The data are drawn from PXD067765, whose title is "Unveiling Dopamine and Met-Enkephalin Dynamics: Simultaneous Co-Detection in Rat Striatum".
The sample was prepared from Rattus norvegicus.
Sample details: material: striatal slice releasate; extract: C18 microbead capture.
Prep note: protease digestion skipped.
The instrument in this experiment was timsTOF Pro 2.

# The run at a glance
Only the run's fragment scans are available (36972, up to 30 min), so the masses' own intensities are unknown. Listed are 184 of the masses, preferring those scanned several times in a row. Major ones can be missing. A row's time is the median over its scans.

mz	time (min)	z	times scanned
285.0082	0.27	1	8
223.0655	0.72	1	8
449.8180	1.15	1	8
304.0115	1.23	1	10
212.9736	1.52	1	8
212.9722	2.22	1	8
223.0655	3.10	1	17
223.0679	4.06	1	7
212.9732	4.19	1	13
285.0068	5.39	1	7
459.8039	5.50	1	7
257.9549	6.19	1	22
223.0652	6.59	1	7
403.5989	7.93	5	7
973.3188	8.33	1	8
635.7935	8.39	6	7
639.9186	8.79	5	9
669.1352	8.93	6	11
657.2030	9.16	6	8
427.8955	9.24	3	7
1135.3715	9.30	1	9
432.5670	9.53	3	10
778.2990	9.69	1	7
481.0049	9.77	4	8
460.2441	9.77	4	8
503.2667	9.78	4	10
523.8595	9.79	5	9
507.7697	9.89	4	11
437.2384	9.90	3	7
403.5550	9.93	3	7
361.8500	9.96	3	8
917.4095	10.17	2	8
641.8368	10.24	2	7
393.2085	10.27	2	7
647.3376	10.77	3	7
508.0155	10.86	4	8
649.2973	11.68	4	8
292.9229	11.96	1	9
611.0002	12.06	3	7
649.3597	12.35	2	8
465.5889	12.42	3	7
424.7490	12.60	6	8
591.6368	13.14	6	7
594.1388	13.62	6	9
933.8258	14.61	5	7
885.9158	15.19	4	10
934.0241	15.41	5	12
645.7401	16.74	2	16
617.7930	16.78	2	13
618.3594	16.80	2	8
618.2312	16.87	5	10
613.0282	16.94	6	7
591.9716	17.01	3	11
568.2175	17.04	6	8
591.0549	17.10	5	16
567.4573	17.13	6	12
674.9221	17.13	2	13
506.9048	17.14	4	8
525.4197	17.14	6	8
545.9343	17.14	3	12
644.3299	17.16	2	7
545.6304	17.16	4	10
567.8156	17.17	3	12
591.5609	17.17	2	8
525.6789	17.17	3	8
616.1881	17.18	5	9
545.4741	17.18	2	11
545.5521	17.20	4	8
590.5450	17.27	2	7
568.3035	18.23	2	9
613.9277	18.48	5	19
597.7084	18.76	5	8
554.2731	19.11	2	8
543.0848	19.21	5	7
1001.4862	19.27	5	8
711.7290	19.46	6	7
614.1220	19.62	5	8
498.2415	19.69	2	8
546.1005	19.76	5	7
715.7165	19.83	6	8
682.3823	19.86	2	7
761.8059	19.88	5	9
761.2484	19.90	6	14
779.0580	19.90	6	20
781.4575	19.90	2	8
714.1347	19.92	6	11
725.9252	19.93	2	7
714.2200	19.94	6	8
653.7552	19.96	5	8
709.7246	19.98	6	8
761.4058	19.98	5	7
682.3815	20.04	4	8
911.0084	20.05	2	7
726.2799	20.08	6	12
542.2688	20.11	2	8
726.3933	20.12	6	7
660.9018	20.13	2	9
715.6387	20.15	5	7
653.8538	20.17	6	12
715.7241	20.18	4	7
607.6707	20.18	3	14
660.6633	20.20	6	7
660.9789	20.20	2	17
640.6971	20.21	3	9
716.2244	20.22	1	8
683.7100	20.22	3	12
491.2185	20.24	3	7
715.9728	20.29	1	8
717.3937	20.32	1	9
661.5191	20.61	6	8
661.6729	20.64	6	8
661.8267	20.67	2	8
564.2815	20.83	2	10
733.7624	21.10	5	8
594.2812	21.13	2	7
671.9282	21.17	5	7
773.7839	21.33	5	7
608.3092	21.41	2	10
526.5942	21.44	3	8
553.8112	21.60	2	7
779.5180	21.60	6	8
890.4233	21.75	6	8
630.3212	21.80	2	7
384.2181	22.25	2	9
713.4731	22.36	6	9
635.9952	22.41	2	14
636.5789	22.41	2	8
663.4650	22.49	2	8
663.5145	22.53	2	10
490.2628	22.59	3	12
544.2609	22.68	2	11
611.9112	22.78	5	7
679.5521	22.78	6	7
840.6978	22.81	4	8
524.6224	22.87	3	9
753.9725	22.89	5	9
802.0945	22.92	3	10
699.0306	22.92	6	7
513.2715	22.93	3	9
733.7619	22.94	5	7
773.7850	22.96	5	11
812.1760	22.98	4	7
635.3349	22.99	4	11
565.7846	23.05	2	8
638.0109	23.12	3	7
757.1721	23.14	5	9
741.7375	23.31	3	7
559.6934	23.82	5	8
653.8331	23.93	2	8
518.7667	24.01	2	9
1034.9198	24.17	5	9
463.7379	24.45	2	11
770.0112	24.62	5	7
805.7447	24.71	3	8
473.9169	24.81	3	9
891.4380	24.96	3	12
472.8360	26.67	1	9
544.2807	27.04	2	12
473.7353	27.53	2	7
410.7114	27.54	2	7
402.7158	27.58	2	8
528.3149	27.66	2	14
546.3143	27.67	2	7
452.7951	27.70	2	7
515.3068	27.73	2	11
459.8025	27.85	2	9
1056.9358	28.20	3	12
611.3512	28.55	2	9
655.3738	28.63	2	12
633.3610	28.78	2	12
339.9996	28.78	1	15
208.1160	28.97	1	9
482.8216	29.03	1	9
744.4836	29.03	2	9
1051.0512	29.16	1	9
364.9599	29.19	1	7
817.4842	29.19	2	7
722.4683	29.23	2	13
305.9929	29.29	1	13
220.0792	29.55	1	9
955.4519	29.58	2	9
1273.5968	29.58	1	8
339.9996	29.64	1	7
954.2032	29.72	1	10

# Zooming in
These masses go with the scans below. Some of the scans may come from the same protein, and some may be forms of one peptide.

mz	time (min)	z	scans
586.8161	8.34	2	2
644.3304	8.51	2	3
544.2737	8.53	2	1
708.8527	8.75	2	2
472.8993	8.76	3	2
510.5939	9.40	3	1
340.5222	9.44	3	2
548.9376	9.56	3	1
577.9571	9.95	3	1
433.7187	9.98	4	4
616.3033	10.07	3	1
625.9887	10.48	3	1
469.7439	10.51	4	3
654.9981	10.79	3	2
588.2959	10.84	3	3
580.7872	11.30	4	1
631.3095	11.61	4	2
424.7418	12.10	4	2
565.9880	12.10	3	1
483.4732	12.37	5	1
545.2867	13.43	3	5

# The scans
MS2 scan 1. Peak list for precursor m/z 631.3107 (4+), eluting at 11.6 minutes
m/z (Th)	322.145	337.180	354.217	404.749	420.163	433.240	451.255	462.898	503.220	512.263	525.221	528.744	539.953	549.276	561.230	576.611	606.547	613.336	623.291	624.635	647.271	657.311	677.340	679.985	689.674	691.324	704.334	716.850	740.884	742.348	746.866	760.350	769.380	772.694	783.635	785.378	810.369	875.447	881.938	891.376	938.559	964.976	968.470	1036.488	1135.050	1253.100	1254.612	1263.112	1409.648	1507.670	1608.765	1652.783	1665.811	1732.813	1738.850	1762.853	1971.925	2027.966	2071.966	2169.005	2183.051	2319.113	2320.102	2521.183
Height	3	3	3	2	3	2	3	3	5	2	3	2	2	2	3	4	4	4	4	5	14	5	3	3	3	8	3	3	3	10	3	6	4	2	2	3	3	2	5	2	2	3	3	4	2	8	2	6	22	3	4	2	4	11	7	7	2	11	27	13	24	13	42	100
Interpretation: TTHYGSLPQKSQRTQDENPVVH
How sure: 90%
Peak annotations: 322.15 b3-H2O, 354.22 y3, 451.26 y4, 503.22 b4, 647.27 b6, 691.32 b18 3+, 742.35 b7-H2O, 760.35 b7, 769.38 y13 2+, 881.94 y15 2+, 1036.49 b18 2+, 1409.65 y12, 1665.81 y14, 1762.85 y15, 2071.97 b18, 2169.01 b19, 2183.05 y19, 2320.10 y20

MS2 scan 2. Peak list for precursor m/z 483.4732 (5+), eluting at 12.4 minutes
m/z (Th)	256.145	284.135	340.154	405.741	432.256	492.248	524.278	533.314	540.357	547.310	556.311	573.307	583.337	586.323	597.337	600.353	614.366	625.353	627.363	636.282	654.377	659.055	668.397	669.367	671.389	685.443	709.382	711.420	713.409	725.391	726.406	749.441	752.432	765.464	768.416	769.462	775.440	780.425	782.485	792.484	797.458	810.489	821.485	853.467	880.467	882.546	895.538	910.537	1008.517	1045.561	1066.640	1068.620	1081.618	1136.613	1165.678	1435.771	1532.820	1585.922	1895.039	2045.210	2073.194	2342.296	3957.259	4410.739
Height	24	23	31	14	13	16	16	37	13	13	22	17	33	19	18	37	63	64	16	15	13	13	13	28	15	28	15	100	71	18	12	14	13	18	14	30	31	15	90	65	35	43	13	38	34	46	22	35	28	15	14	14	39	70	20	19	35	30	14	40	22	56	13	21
Interpretation: APKRGSGKVPWLKQSRSPLPSH
How sure: 99%
Peak annotations: 340.15 y3, 432.26 b9-H2O 2+, 583.34 internal PKRGSG, 597.34 b6, 625.35 y11 2+, 654.38 b7, 709.38 y12-H2O 2+, 775.44 y7-H2O, 782.49 b8, 880.47 y8, 1008.52 y9, 1136.61 y10, 1435.77 y12, 1532.82 y13, 2342.30 y21

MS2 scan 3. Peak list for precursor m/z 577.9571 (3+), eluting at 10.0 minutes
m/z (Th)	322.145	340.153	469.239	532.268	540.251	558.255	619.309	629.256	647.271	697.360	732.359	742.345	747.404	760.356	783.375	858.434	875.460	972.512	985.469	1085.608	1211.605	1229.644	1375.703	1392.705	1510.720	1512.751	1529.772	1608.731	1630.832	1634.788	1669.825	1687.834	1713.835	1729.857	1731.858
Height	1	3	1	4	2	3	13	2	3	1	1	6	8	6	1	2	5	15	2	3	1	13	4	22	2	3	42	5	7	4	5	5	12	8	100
Against scan 1, the neutral mass is about 790.36 Da lighter. Shared peaks include that scan's b6 and b7. Moved by the same mass: that scan's y14 to 875.46 (y7 here), y19 to 1392.71 (y12 here).
Interpretation: TTHYGSLPQKSQRTQ
How sure: 99%
Peak annotations: 322.15 b3-H2O, 340.15 b3, 619.31 y5, 629.26 b6-H2O, 647.27 b6, 732.36 a7, 742.35 b7-H2O, 747.40 y6, 760.36 b7, 858.43 y7-NH3, 875.46 y7, 972.51 y8, 985.47 b9, 1085.61 y9, 1229.64 y11, 1392.71 y12, 1512.75 y13-NH3, 1529.77 y13, 1630.83 y14, 1731.86 prec

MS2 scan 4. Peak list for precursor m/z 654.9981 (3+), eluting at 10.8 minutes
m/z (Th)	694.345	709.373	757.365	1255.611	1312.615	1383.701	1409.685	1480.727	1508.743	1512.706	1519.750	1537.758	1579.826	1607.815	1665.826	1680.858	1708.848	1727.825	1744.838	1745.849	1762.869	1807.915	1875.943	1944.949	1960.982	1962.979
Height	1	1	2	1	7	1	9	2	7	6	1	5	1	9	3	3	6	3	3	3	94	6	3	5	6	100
Interpretation: SLPQKSQRTQDENPVVH
How sure: 99%
Peak annotations: 694.35 y6, 1519.75 y13-H2O, 1537.76 y13, 1665.83 y14, 1680.86 a15, 1708.85 b15, 1744.84 y15-H2O, 1745.85 y15-NH3, 1762.87 y15, 1807.92 b16, 1875.94 y16, 1962.98 prec

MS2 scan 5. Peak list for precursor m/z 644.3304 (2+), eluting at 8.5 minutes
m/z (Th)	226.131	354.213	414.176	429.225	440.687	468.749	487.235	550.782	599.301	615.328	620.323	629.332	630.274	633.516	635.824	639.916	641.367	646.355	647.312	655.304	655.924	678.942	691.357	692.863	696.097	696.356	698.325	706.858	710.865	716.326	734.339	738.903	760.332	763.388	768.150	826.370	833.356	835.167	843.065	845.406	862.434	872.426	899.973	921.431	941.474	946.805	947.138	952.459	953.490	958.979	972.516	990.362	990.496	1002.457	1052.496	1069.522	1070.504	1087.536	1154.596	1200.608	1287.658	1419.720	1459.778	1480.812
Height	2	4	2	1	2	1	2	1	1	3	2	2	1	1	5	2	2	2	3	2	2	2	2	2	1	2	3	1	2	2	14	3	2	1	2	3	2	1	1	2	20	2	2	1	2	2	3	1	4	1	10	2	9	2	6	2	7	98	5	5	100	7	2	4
Compared with scan 4, this peptide measures about 675.33 Da lighter. Moved by the same mass: scan 4's y13 to 862.43 (y7 here), y14 to 990.50 (y8 here), y15 to 1087.54 (y9 here), y16 to 1200.61 (y10 here).
Interpretation: SLPQKSQRTQD
How sure: 99%
Peak annotations: 354.21 internal PQK, 487.24 y8-NH3 2+, 630.27 y5-NH3, 635.82 prec-NH3 2+, 641.37 b6, 647.31 y5, 716.33 y6-H2O, 734.34 y6, 845.41 y7-NH3, 862.43 y7, 972.52 y8-H2O, 990.50 y8, 1069.52 y9-H2O, 1070.50 y9-NH3, 1087.54 y9, 1154.60 b10, 1200.61 y10, 1287.66 prec

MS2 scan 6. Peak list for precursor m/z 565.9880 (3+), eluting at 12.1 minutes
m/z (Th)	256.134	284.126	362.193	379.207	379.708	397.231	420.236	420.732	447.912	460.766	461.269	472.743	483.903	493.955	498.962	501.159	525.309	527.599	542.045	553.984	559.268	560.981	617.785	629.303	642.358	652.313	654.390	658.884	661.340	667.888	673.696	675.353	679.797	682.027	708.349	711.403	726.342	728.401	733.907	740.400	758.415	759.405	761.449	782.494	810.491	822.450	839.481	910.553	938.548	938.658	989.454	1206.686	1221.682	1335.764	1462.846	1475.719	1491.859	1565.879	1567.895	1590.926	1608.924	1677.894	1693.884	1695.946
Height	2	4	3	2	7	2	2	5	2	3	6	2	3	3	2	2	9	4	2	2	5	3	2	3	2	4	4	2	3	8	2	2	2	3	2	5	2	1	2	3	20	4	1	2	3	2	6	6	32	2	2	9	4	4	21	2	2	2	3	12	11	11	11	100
Interpretation: GAPKRGSGKVPWLKQS
How sure: 99%
Peak annotations: 362.19 y3, 379.71 y6 2+, 420.24 b9 2+, 420.73 y7-NH3 2+, 460.77 b10-H2O 2+, 461.27 b10-NH3 2+, 525.31 internal PWLK, 654.39 b7, 658.88 b13-H2O 2+, 661.34 y5, 667.89 b13 2+, 711.40 b8, 740.40 y6-H2O, 758.42 y6, 822.45 b9-NH3, 839.48 b9, 910.55 a10, 938.55 b10, 1221.68 b12, 1462.85 b14, 1567.90 y14, 1590.93 b15, 1695.95 prec

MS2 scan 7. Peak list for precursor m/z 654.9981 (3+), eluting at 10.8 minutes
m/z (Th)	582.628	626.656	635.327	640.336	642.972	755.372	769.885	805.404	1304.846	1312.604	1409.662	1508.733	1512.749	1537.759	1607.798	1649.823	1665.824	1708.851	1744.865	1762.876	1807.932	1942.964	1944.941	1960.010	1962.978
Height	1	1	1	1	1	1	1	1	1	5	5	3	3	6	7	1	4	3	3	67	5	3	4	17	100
The same precursor as scan 4 and at about the same time. Shared peaks include that scan's b15, b16, y13, y14 and y15.
Interpretation: SLPQKSQRTQDENPVVH
How sure: 99%
Peak annotations: 635.33 b11 2+, 805.40 b14 2+, 1409.66 y12, 1512.75 b13, 1537.76 y13, 1665.82 y14, 1708.85 b15, 1744.87 y15-H2O, 1762.88 y15, 1807.93 b16, 1962.98 prec

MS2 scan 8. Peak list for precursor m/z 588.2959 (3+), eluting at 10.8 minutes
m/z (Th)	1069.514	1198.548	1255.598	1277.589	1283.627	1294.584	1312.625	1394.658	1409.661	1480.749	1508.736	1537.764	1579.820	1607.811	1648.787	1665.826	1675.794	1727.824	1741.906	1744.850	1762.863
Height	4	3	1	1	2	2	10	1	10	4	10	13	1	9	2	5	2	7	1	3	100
Compared with scan 4, this peptide measures about 200.11 Da lighter. The peaks in common include scan 4's y13 and y14. Shifted by that mass: that scan's b15 to 1508.74 (b13 here), b16 to 1607.81 (b14 here).
Interpretation: PQKSQRTQDENPVVH
How sure: 99%
Peak annotations: 1069.51 b9, 1198.55 b10, 1294.58 b11-H2O, 1312.63 b11, 1409.66 b12, 1480.75 a13, 1508.74 b13, 1537.76 y13, 1579.82 a14, 1607.81 b14, 1648.79 y14-NH3, 1665.83 y14, 1762.86 prec

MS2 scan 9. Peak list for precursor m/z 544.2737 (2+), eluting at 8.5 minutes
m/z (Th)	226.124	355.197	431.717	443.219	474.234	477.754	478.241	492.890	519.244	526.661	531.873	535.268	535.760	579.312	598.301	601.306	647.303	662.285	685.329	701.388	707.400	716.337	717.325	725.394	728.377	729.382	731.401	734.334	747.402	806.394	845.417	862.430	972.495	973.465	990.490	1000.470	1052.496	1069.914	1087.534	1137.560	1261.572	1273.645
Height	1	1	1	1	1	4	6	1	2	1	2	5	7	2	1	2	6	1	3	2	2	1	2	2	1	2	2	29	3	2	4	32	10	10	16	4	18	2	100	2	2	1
Relative to scan 5, the neutral mass is about 200.11 Da lighter. The peaks in common include scan 5's y5, y6, y7 and y8.
Interpretation: PQKSQRTQD
How sure: 99%
Peak annotations: 431.72 y7 2+, 477.75 b8 2+, 519.24 y4, 535.27 prec-H2O 2+, 535.76 prec-NH3 2+, 647.30 y5, 707.40 b6-H2O, 716.34 y6-H2O, 725.39 b6, 734.33 y6, 845.42 y7-NH3, 862.43 y7, 973.47 y8-NH3, 990.49 y8, 1087.53 prec

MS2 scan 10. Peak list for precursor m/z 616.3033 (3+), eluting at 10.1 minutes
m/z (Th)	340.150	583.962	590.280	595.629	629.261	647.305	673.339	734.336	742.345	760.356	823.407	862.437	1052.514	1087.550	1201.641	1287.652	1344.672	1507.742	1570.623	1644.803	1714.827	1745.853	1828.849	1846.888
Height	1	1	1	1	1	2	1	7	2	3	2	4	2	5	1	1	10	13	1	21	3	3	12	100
Relative to scan 3, this peptide measures about 115.04 Da heavier. The peaks in common include that scan's b7. Shifted by that mass: scan 3's y5 to 734.34 (y6 here), y6 to 862.44 (y7 here), y8 to 1087.55 (y9 here), y11 to 1344.67 (y12 here), y12 to 1507.74 (y13 here).
Interpretation: TTHYGSLPQKSQRTQD
How sure: 99%
Peak annotations: 629.26 b6-H2O, 647.31 y5, 734.34 y6, 742.35 b7-H2O, 760.36 b7, 862.44 y7, 1087.55 y9, 1287.65 y11, 1344.67 y12, 1507.74 y13, 1644.80 y14, 1745.85 y15, 1846.89 prec

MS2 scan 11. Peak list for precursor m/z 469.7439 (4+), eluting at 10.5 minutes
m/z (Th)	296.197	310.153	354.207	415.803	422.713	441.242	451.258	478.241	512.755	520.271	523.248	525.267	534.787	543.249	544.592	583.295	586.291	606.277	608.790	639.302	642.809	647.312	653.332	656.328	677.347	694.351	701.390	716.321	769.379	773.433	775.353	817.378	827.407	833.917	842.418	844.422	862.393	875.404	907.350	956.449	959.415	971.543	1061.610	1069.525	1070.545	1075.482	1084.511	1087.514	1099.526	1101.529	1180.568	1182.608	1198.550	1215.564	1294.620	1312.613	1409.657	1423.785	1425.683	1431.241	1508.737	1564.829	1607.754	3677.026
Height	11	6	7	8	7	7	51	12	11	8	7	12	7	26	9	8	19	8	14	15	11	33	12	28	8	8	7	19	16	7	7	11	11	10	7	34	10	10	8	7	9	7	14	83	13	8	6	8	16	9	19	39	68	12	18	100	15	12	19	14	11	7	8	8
Relative to scan 1, the neutral mass is about 646.27 Da lighter. The peaks in common include scan 1's y3, y4, y12 and y13 2+. Shifted by that mass: scan 1's b18 to 1425.68 (b12 here).
Interpretation: LPQKSQRTQDENPVVH
How sure: 90%
Peak annotations: 296.20 internal PVV, 354.21 y3, 441.24 internal PQKS, 451.26 y4, 583.30 b10-NH3 2+, 647.31 b11-H2O 2+, 656.33 b11 2+, 694.35 y6, 769.38 y13 2+, 1182.61 b10, 1294.62 b11-NH3, 1409.66 y12, 1425.68 b12

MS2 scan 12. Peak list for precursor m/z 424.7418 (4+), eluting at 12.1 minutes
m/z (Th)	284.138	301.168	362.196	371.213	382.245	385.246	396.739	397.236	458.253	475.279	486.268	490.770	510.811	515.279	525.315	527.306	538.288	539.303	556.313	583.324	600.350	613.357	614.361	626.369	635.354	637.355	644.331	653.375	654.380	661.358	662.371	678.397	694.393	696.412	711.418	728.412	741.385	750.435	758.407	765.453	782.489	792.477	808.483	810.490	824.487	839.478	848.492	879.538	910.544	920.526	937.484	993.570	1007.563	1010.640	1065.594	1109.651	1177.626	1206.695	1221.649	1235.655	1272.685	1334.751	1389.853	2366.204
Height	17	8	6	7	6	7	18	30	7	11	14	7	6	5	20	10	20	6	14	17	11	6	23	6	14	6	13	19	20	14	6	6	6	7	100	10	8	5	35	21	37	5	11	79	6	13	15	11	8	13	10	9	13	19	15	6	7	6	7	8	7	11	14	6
Same neutral mass as scan 6, at another charge and at about the same time. Recurring here: that scan's b7, b9, y3 and y6.
Interpretation: GAPKRGSGKVPWLKQS
How sure: 90%
Peak annotations: 362.20 y3, 382.25 internal PKR, 458.25 y4-NH3, 475.28 y4, 525.32 internal PWLK, 556.31 y10-H2O 2+, 583.32 internal PKRGSG, 626.37 a7, 637.36 b7-NH3, 644.33 y5-NH3, 653.38 internal PWLKQ, 654.38 b7, 661.36 y5, 662.37 y5 13C, 741.39 y6-NH3, 758.41 y6, 839.48 b9, 920.53 b10-H2O, 1221.65 b12, 1334.75 b13

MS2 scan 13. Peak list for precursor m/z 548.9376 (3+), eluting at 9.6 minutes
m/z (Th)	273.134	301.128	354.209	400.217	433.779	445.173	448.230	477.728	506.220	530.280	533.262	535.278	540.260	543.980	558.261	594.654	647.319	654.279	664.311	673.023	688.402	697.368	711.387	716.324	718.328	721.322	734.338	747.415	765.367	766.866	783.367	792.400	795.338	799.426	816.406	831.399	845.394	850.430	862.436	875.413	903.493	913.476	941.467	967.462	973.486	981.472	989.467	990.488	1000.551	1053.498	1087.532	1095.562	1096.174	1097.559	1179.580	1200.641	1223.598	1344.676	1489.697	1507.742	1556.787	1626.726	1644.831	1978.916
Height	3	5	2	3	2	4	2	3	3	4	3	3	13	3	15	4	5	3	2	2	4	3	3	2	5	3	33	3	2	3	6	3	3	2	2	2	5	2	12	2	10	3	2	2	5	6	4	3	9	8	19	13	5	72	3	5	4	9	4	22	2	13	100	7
Compared with scan 10, the neutral mass is about 202.10 Da lighter. The peaks in common include scan 10's y5, y6, y7, y9, y12 and y13. Shifted by that mass: that scan's b7 to 558.26 (b5 here).
Interpretation: HYGSLPQKSQRTQD
How sure: 99%
Peak annotations: 273.13 a2, 301.13 b2, 354.21 internal PQK, 445.17 b4, 535.28 y9-H2O 2+, 540.26 b5-H2O, 558.26 b5, 647.32 y5, 664.31 y12-NH3 2+, 716.32 y6-H2O, 734.34 y6, 765.37 b7-H2O, 783.37 b7, 845.39 y7-NH3, 862.44 y7, 973.49 y8-NH3, 981.47 b9-NH3, 990.49 y8, 1087.53 y9, 1200.64 y10, 1344.68 y12, 1489.70 y13-H2O, 1507.74 y13

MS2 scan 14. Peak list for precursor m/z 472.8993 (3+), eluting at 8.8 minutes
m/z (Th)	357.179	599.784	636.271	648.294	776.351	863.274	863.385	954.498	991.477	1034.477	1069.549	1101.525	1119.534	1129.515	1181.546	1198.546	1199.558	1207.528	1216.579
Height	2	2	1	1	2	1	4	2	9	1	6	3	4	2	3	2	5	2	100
Against scan 5, the neutral mass is about 129.03 Da heavier. Shifted by that mass: that scan's y5 to 776.35 (y6 here), y6 to 863.39 (y7 here), y7 to 991.48 (y8 here), y8 to 1119.53 (y9 here), y9 to 1216.58 (y10 here).
Interpretation: SLPQKSQRTQDE
How sure: 99%
Peak annotations: 648.29 y5, 776.35 y6, 863.39 y7, 991.48 y8, 1101.53 y9-H2O, 1119.53 y9, 1199.56 y10-NH3, 1216.58 y10

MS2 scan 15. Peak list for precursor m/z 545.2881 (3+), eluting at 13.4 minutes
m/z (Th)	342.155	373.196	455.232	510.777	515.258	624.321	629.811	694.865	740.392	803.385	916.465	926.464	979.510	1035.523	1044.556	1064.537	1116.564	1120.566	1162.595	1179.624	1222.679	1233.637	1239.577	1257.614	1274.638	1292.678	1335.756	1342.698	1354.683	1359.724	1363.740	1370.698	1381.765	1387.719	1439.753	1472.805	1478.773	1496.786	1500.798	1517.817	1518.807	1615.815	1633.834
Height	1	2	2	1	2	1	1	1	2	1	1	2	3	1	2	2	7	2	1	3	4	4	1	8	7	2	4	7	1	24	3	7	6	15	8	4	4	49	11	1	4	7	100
Interpretation: HGFLPRHRDTGILD
How sure: 99%
Peak annotations: 342.16 b3, 455.23 b4, 740.39 y13-NH3 2+, 926.46 y8, 1064.54 y9-H2O, 1116.56 b9, 1162.60 y10-NH3, 1179.62 y10, 1257.61 b11-NH3, 1274.64 b11, 1292.68 y11, 1359.72 a12, 1370.70 b12-NH3, 1387.72 b12, 1439.75 y12, 1472.81 a13, 1478.77 y13-H2O, 1496.79 y13, 1500.80 b13, 1633.83 prec

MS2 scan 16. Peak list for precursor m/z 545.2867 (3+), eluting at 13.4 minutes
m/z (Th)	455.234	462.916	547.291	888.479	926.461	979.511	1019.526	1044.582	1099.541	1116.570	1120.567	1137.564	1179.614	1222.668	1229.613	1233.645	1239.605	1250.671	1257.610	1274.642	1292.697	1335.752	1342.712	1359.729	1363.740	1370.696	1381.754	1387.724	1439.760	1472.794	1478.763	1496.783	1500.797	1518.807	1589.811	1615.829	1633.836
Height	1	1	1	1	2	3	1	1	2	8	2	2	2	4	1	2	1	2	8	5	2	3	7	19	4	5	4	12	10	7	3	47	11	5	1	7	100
Same precursor as scan 15 and at about the same time. Shared peaks include that scan's b11, b12, b13, y8, y10, y11, y12 and y13.
Interpretation: HGFLPRHRDTGILD
How sure: 99%
Peak annotations: 455.23 b4, 926.46 y8, 1099.54 b9-NH3, 1116.57 b9, 1179.61 y10, 1257.61 b11-NH3, 1274.64 b11, 1292.70 y11, 1359.73 a12, 1370.70 b12-NH3, 1387.72 b12, 1439.76 y12, 1472.79 a13, 1478.76 y13-H2O, 1496.78 y13, 1500.80 b13, 1633.84 prec

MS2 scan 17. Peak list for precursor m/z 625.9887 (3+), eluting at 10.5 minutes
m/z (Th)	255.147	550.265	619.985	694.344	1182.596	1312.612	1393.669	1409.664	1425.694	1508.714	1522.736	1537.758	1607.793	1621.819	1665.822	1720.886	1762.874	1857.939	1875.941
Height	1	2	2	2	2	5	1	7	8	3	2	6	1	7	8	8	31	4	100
The same neutral mass as scan 11, at another charge and at about the same time. The peaks in common include scan 11's b10, b12, y6 and y12.
Interpretation: LPQKSQRTQDENPVVH
How sure: 99%
Peak annotations: 255.15 y2, 619.99 prec-H2O 3+, 694.34 y6, 1182.60 b10, 1409.66 y12, 1425.69 b12, 1522.74 b13, 1537.76 y13, 1621.82 b14, 1665.82 y14, 1720.89 b15, 1762.87 y15, 1875.94 prec

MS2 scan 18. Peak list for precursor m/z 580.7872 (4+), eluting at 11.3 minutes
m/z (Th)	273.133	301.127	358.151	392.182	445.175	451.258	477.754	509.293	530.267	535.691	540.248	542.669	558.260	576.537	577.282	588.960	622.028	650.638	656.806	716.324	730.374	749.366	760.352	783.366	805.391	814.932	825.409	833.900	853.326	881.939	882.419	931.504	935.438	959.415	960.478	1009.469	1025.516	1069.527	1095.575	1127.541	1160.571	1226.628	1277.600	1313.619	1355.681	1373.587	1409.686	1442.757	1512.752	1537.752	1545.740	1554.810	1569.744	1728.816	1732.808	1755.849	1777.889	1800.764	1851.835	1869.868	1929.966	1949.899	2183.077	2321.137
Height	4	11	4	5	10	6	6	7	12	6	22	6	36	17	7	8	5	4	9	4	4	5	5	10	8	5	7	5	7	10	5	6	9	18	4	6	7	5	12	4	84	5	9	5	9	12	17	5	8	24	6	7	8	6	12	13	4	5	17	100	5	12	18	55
Compared with scan 1, this peptide measures about 202.09 Da lighter. Shared peaks include that scan's y4, y15 2+ and y19. Shifted by that mass, divided by the ion's charge: scan 1's b4 to 301.13 (b2 here), b6 to 445.18 (b4 here), b7 to 558.26 (b5 here), b18 to 1869.87 (b16 here), b18 2+ to 935.44 (b16 2+ here).
Interpretation: HYGSLPQKSQRTQDENPVVH
How sure: 90%
Peak annotations: 273.13 a2, 301.13 b2, 358.15 b3, 392.18 b7 2+, 445.18 b4, 451.26 y4, 530.27 a5, 540.25 b5-H2O, 558.26 b5, 576.54 prec-NH3 4+, 760.35 y13-H2O 2+, 783.37 b7, 805.39 b14-NH3 2+, 881.94 y15 2+, 935.44 b16 2+, 1160.57 prec 2+, 1409.69 y12, 1537.75 y13, 1755.85 b15, 1851.84 b16-H2O, 1869.87 b16, 1949.90 b17-NH3, 2183.08 y19

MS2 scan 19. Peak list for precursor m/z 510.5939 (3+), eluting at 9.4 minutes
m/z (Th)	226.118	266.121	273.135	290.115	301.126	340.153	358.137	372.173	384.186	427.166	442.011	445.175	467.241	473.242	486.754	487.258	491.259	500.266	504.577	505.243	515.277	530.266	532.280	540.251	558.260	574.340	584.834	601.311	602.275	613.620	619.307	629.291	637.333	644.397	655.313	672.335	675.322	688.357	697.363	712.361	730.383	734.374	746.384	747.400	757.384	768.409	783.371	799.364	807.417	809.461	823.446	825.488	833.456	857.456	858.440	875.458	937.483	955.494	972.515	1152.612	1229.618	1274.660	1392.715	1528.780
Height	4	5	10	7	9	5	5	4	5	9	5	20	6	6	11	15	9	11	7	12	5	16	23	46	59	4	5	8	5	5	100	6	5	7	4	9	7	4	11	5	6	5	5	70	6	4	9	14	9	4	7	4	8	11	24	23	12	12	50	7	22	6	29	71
Against scan 13, this peptide measures about 115.03 Da lighter. Shared peaks include that scan's b2, b4, b5 and b7. Moved by the same mass: that scan's y5 to 532.28 (y4 here), y6 to 619.31 (y5 here), y7 to 747.40 (y6 here), y8 to 875.46 (y7 here), y9 to 972.52 (y8 here).
Interpretation: HYGSLPQKSQRTQ
How sure: 99%
Peak annotations: 226.12 internal PQ, 273.14 a2, 301.13 b2, 358.14 b3, 427.17 b4-H2O, 445.18 b4, 473.24 internal SQRT, 486.75 y8 2+, 504.58 prec-H2O 3+, 530.27 a5, 532.28 y4, 540.25 b5-H2O, 558.26 b5, 601.31 y5-H2O, 602.28 y5-NH3, 619.31 y5, 655.31 b6, 688.36 y12-NH3 2+, 730.38 y6-NH3, 747.40 y6, 783.37 b7, 857.46 y7-H2O, 858.44 y7-NH3, 875.46 y7, 955.49 y8-NH3, 972.52 y8, 1229.62 y11, 1392.72 y12

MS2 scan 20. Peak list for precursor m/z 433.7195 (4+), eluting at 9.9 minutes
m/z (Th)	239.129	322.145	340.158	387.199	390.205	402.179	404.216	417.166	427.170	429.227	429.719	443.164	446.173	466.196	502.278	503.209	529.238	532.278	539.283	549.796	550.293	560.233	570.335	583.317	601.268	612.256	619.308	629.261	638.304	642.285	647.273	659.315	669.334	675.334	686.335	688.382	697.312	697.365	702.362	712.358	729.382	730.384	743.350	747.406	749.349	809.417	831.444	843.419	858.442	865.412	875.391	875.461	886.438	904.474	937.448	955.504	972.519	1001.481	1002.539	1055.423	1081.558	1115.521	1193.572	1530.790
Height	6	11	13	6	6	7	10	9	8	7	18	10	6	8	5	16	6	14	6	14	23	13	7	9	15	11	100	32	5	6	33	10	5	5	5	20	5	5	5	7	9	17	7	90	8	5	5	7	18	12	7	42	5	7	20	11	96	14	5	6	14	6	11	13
The same neutral mass as scan 3, in a different charge state and at about the same time. The peaks in common include that scan's b3, b6, y5, y6, y7 and y8.
Interpretation: TTHYGSLPQKSQRTQ
How sure: 99%
Peak annotations: 322.15 b3-H2O, 340.16 b3, 387.20 y3-NH3, 402.18 internal THY, 404.22 y3, 429.23 prec-H2O 4+, 429.72 y7-NH3 2+, 503.21 b4, 532.28 y4, 560.23 b5, 619.31 y5, 629.26 b6-H2O, 647.27 b6, 729.38 y6-H2O, 730.38 y6-NH3, 747.41 y6, 858.44 y7-NH3, 875.46 y7, 955.50 y8-NH3, 972.52 y8

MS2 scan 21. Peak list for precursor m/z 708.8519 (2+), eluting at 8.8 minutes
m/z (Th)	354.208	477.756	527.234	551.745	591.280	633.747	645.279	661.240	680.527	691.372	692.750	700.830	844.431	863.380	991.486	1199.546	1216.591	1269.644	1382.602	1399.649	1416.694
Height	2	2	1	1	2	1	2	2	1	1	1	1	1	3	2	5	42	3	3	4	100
The same neutral mass as scan 14, at another charge and at about the same time. The peaks in common include scan 14's y7, y8 and y10.
Interpretation: SLPQKSQRTQDE
How sure: 90%
Peak annotations: 354.21 internal PQK, 551.75 y9-NH3 2+, 863.38 y7, 991.49 y8, 1199.55 y10-NH3, 1216.59 y10, 1269.64 b11, 1416.69 prec

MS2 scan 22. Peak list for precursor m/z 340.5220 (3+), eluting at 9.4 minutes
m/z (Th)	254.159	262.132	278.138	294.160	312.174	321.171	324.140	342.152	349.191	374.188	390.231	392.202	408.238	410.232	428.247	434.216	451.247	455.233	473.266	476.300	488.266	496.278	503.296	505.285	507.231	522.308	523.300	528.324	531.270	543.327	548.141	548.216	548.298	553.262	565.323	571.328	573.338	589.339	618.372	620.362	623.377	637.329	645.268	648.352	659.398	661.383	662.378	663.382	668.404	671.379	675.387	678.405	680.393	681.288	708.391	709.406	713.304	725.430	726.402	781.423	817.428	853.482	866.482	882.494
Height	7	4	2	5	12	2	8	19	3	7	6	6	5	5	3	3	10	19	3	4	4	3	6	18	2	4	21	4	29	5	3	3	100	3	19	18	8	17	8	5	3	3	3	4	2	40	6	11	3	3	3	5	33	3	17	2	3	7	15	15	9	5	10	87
Against scan 16, the neutral mass is about 614.29 Da lighter. Shared peaks include that scan's b4. Shifted by that mass: that scan's y8 to 312.17 (y2 here), y10 to 565.32 (y4 here), y11 to 678.41 (y5 here), y13 to 882.49 (y7 here).
Interpretation: HGFLPRHR
How sure: 65%
Peak annotations: 254.16 internal PR, 294.16 y2-H2O, 312.17 y2, 324.14 b3-H2O, 342.15 b3, 451.25 y3-NH3, 455.23 b4, 548.30 y4-NH3, 565.32 y4, 661.38 y5-NH3, 662.38 y5-NH3 13C, 678.41 y5, 680.39 a6, 708.39 b6, 709.41 b6 13C, 882.49 y7

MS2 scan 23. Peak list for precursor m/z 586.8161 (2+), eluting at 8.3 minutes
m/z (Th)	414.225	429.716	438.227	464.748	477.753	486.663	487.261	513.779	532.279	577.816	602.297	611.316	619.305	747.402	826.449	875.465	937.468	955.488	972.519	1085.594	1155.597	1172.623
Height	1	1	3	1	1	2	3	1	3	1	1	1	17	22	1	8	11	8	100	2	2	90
Against scan 5, this peptide measures about 115.03 Da lighter. Moved by the same mass: scan 5's y5 to 532.28 (y4 here), y6 to 619.31 (y5 here), y7 to 747.40 (y6 here), y8 to 875.47 (y7 here), y9 to 972.52 (y8 here).
Interpretation: SLPQKSQRTQ
How sure: 99%
Peak annotations: 429.72 y7-NH3 2+, 438.23 y7 2+, 477.75 y8-H2O 2+, 513.78 b9 2+, 532.28 y4, 577.82 prec-H2O 2+, 602.30 y5-NH3, 619.31 y5, 747.40 y6, 875.47 y7, 955.49 y8-NH3, 972.52 y8, 1085.59 y9, 1172.62 prec

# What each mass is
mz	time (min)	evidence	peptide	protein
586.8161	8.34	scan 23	SLPQKSQRTQ	Mbp
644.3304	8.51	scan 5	SLPQKSQRTQD	Mbp
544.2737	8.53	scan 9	PQKSQRTQD	Mbp
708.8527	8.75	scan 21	SLPQKSQRTQDE	Mbp
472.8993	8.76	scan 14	SLPQKSQRTQDE	Mbp
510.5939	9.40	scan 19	HYGSLPQKSQRTQ	Mbp
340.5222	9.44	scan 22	HGFLPRHR (uncertain)	Mbp, if the peptide is right
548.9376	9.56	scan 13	HYGSLPQKSQRTQD	Mbp
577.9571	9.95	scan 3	TTHYGSLPQKSQRTQ	Mbp
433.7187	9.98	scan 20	TTHYGSLPQKSQRTQ	Mbp
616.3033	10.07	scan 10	TTHYGSLPQKSQRTQD	Mbp
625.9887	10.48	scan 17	LPQKSQRTQDENPVVH	Mbp
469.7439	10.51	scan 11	LPQKSQRTQDENPVVH	Mbp
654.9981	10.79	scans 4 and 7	SLPQKSQRTQDENPVVH	Mbp
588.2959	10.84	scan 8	PQKSQRTQDENPVVH	Mbp
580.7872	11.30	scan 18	HYGSLPQKSQRTQDENPVVH	Mbp
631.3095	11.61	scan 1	TTHYGSLPQKSQRTQDENPVVH	Mbp
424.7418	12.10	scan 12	GAPKRGSGKVPWLKQS	Mbp
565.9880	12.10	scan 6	GAPKRGSGKVPWLKQS	Mbp
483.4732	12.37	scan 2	APKRGSGKVPWLKQSRSPLPSH	Mbp
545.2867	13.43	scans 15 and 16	HGFLPRHRDTGILD	Mbp

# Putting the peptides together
- Scans 1, 2, 3, 4, 5, 6, 7, 8, 9, 10, 11, 12, 13, 14, 15, 16, 17, 18, 19, 20, 21 and 23: 16 peptides of Myelin basic protein (Mbp, P02688). These scans cover residues 27-40, 51-73 and 91-112 of its 195 residues. Scan 22 may belong here too.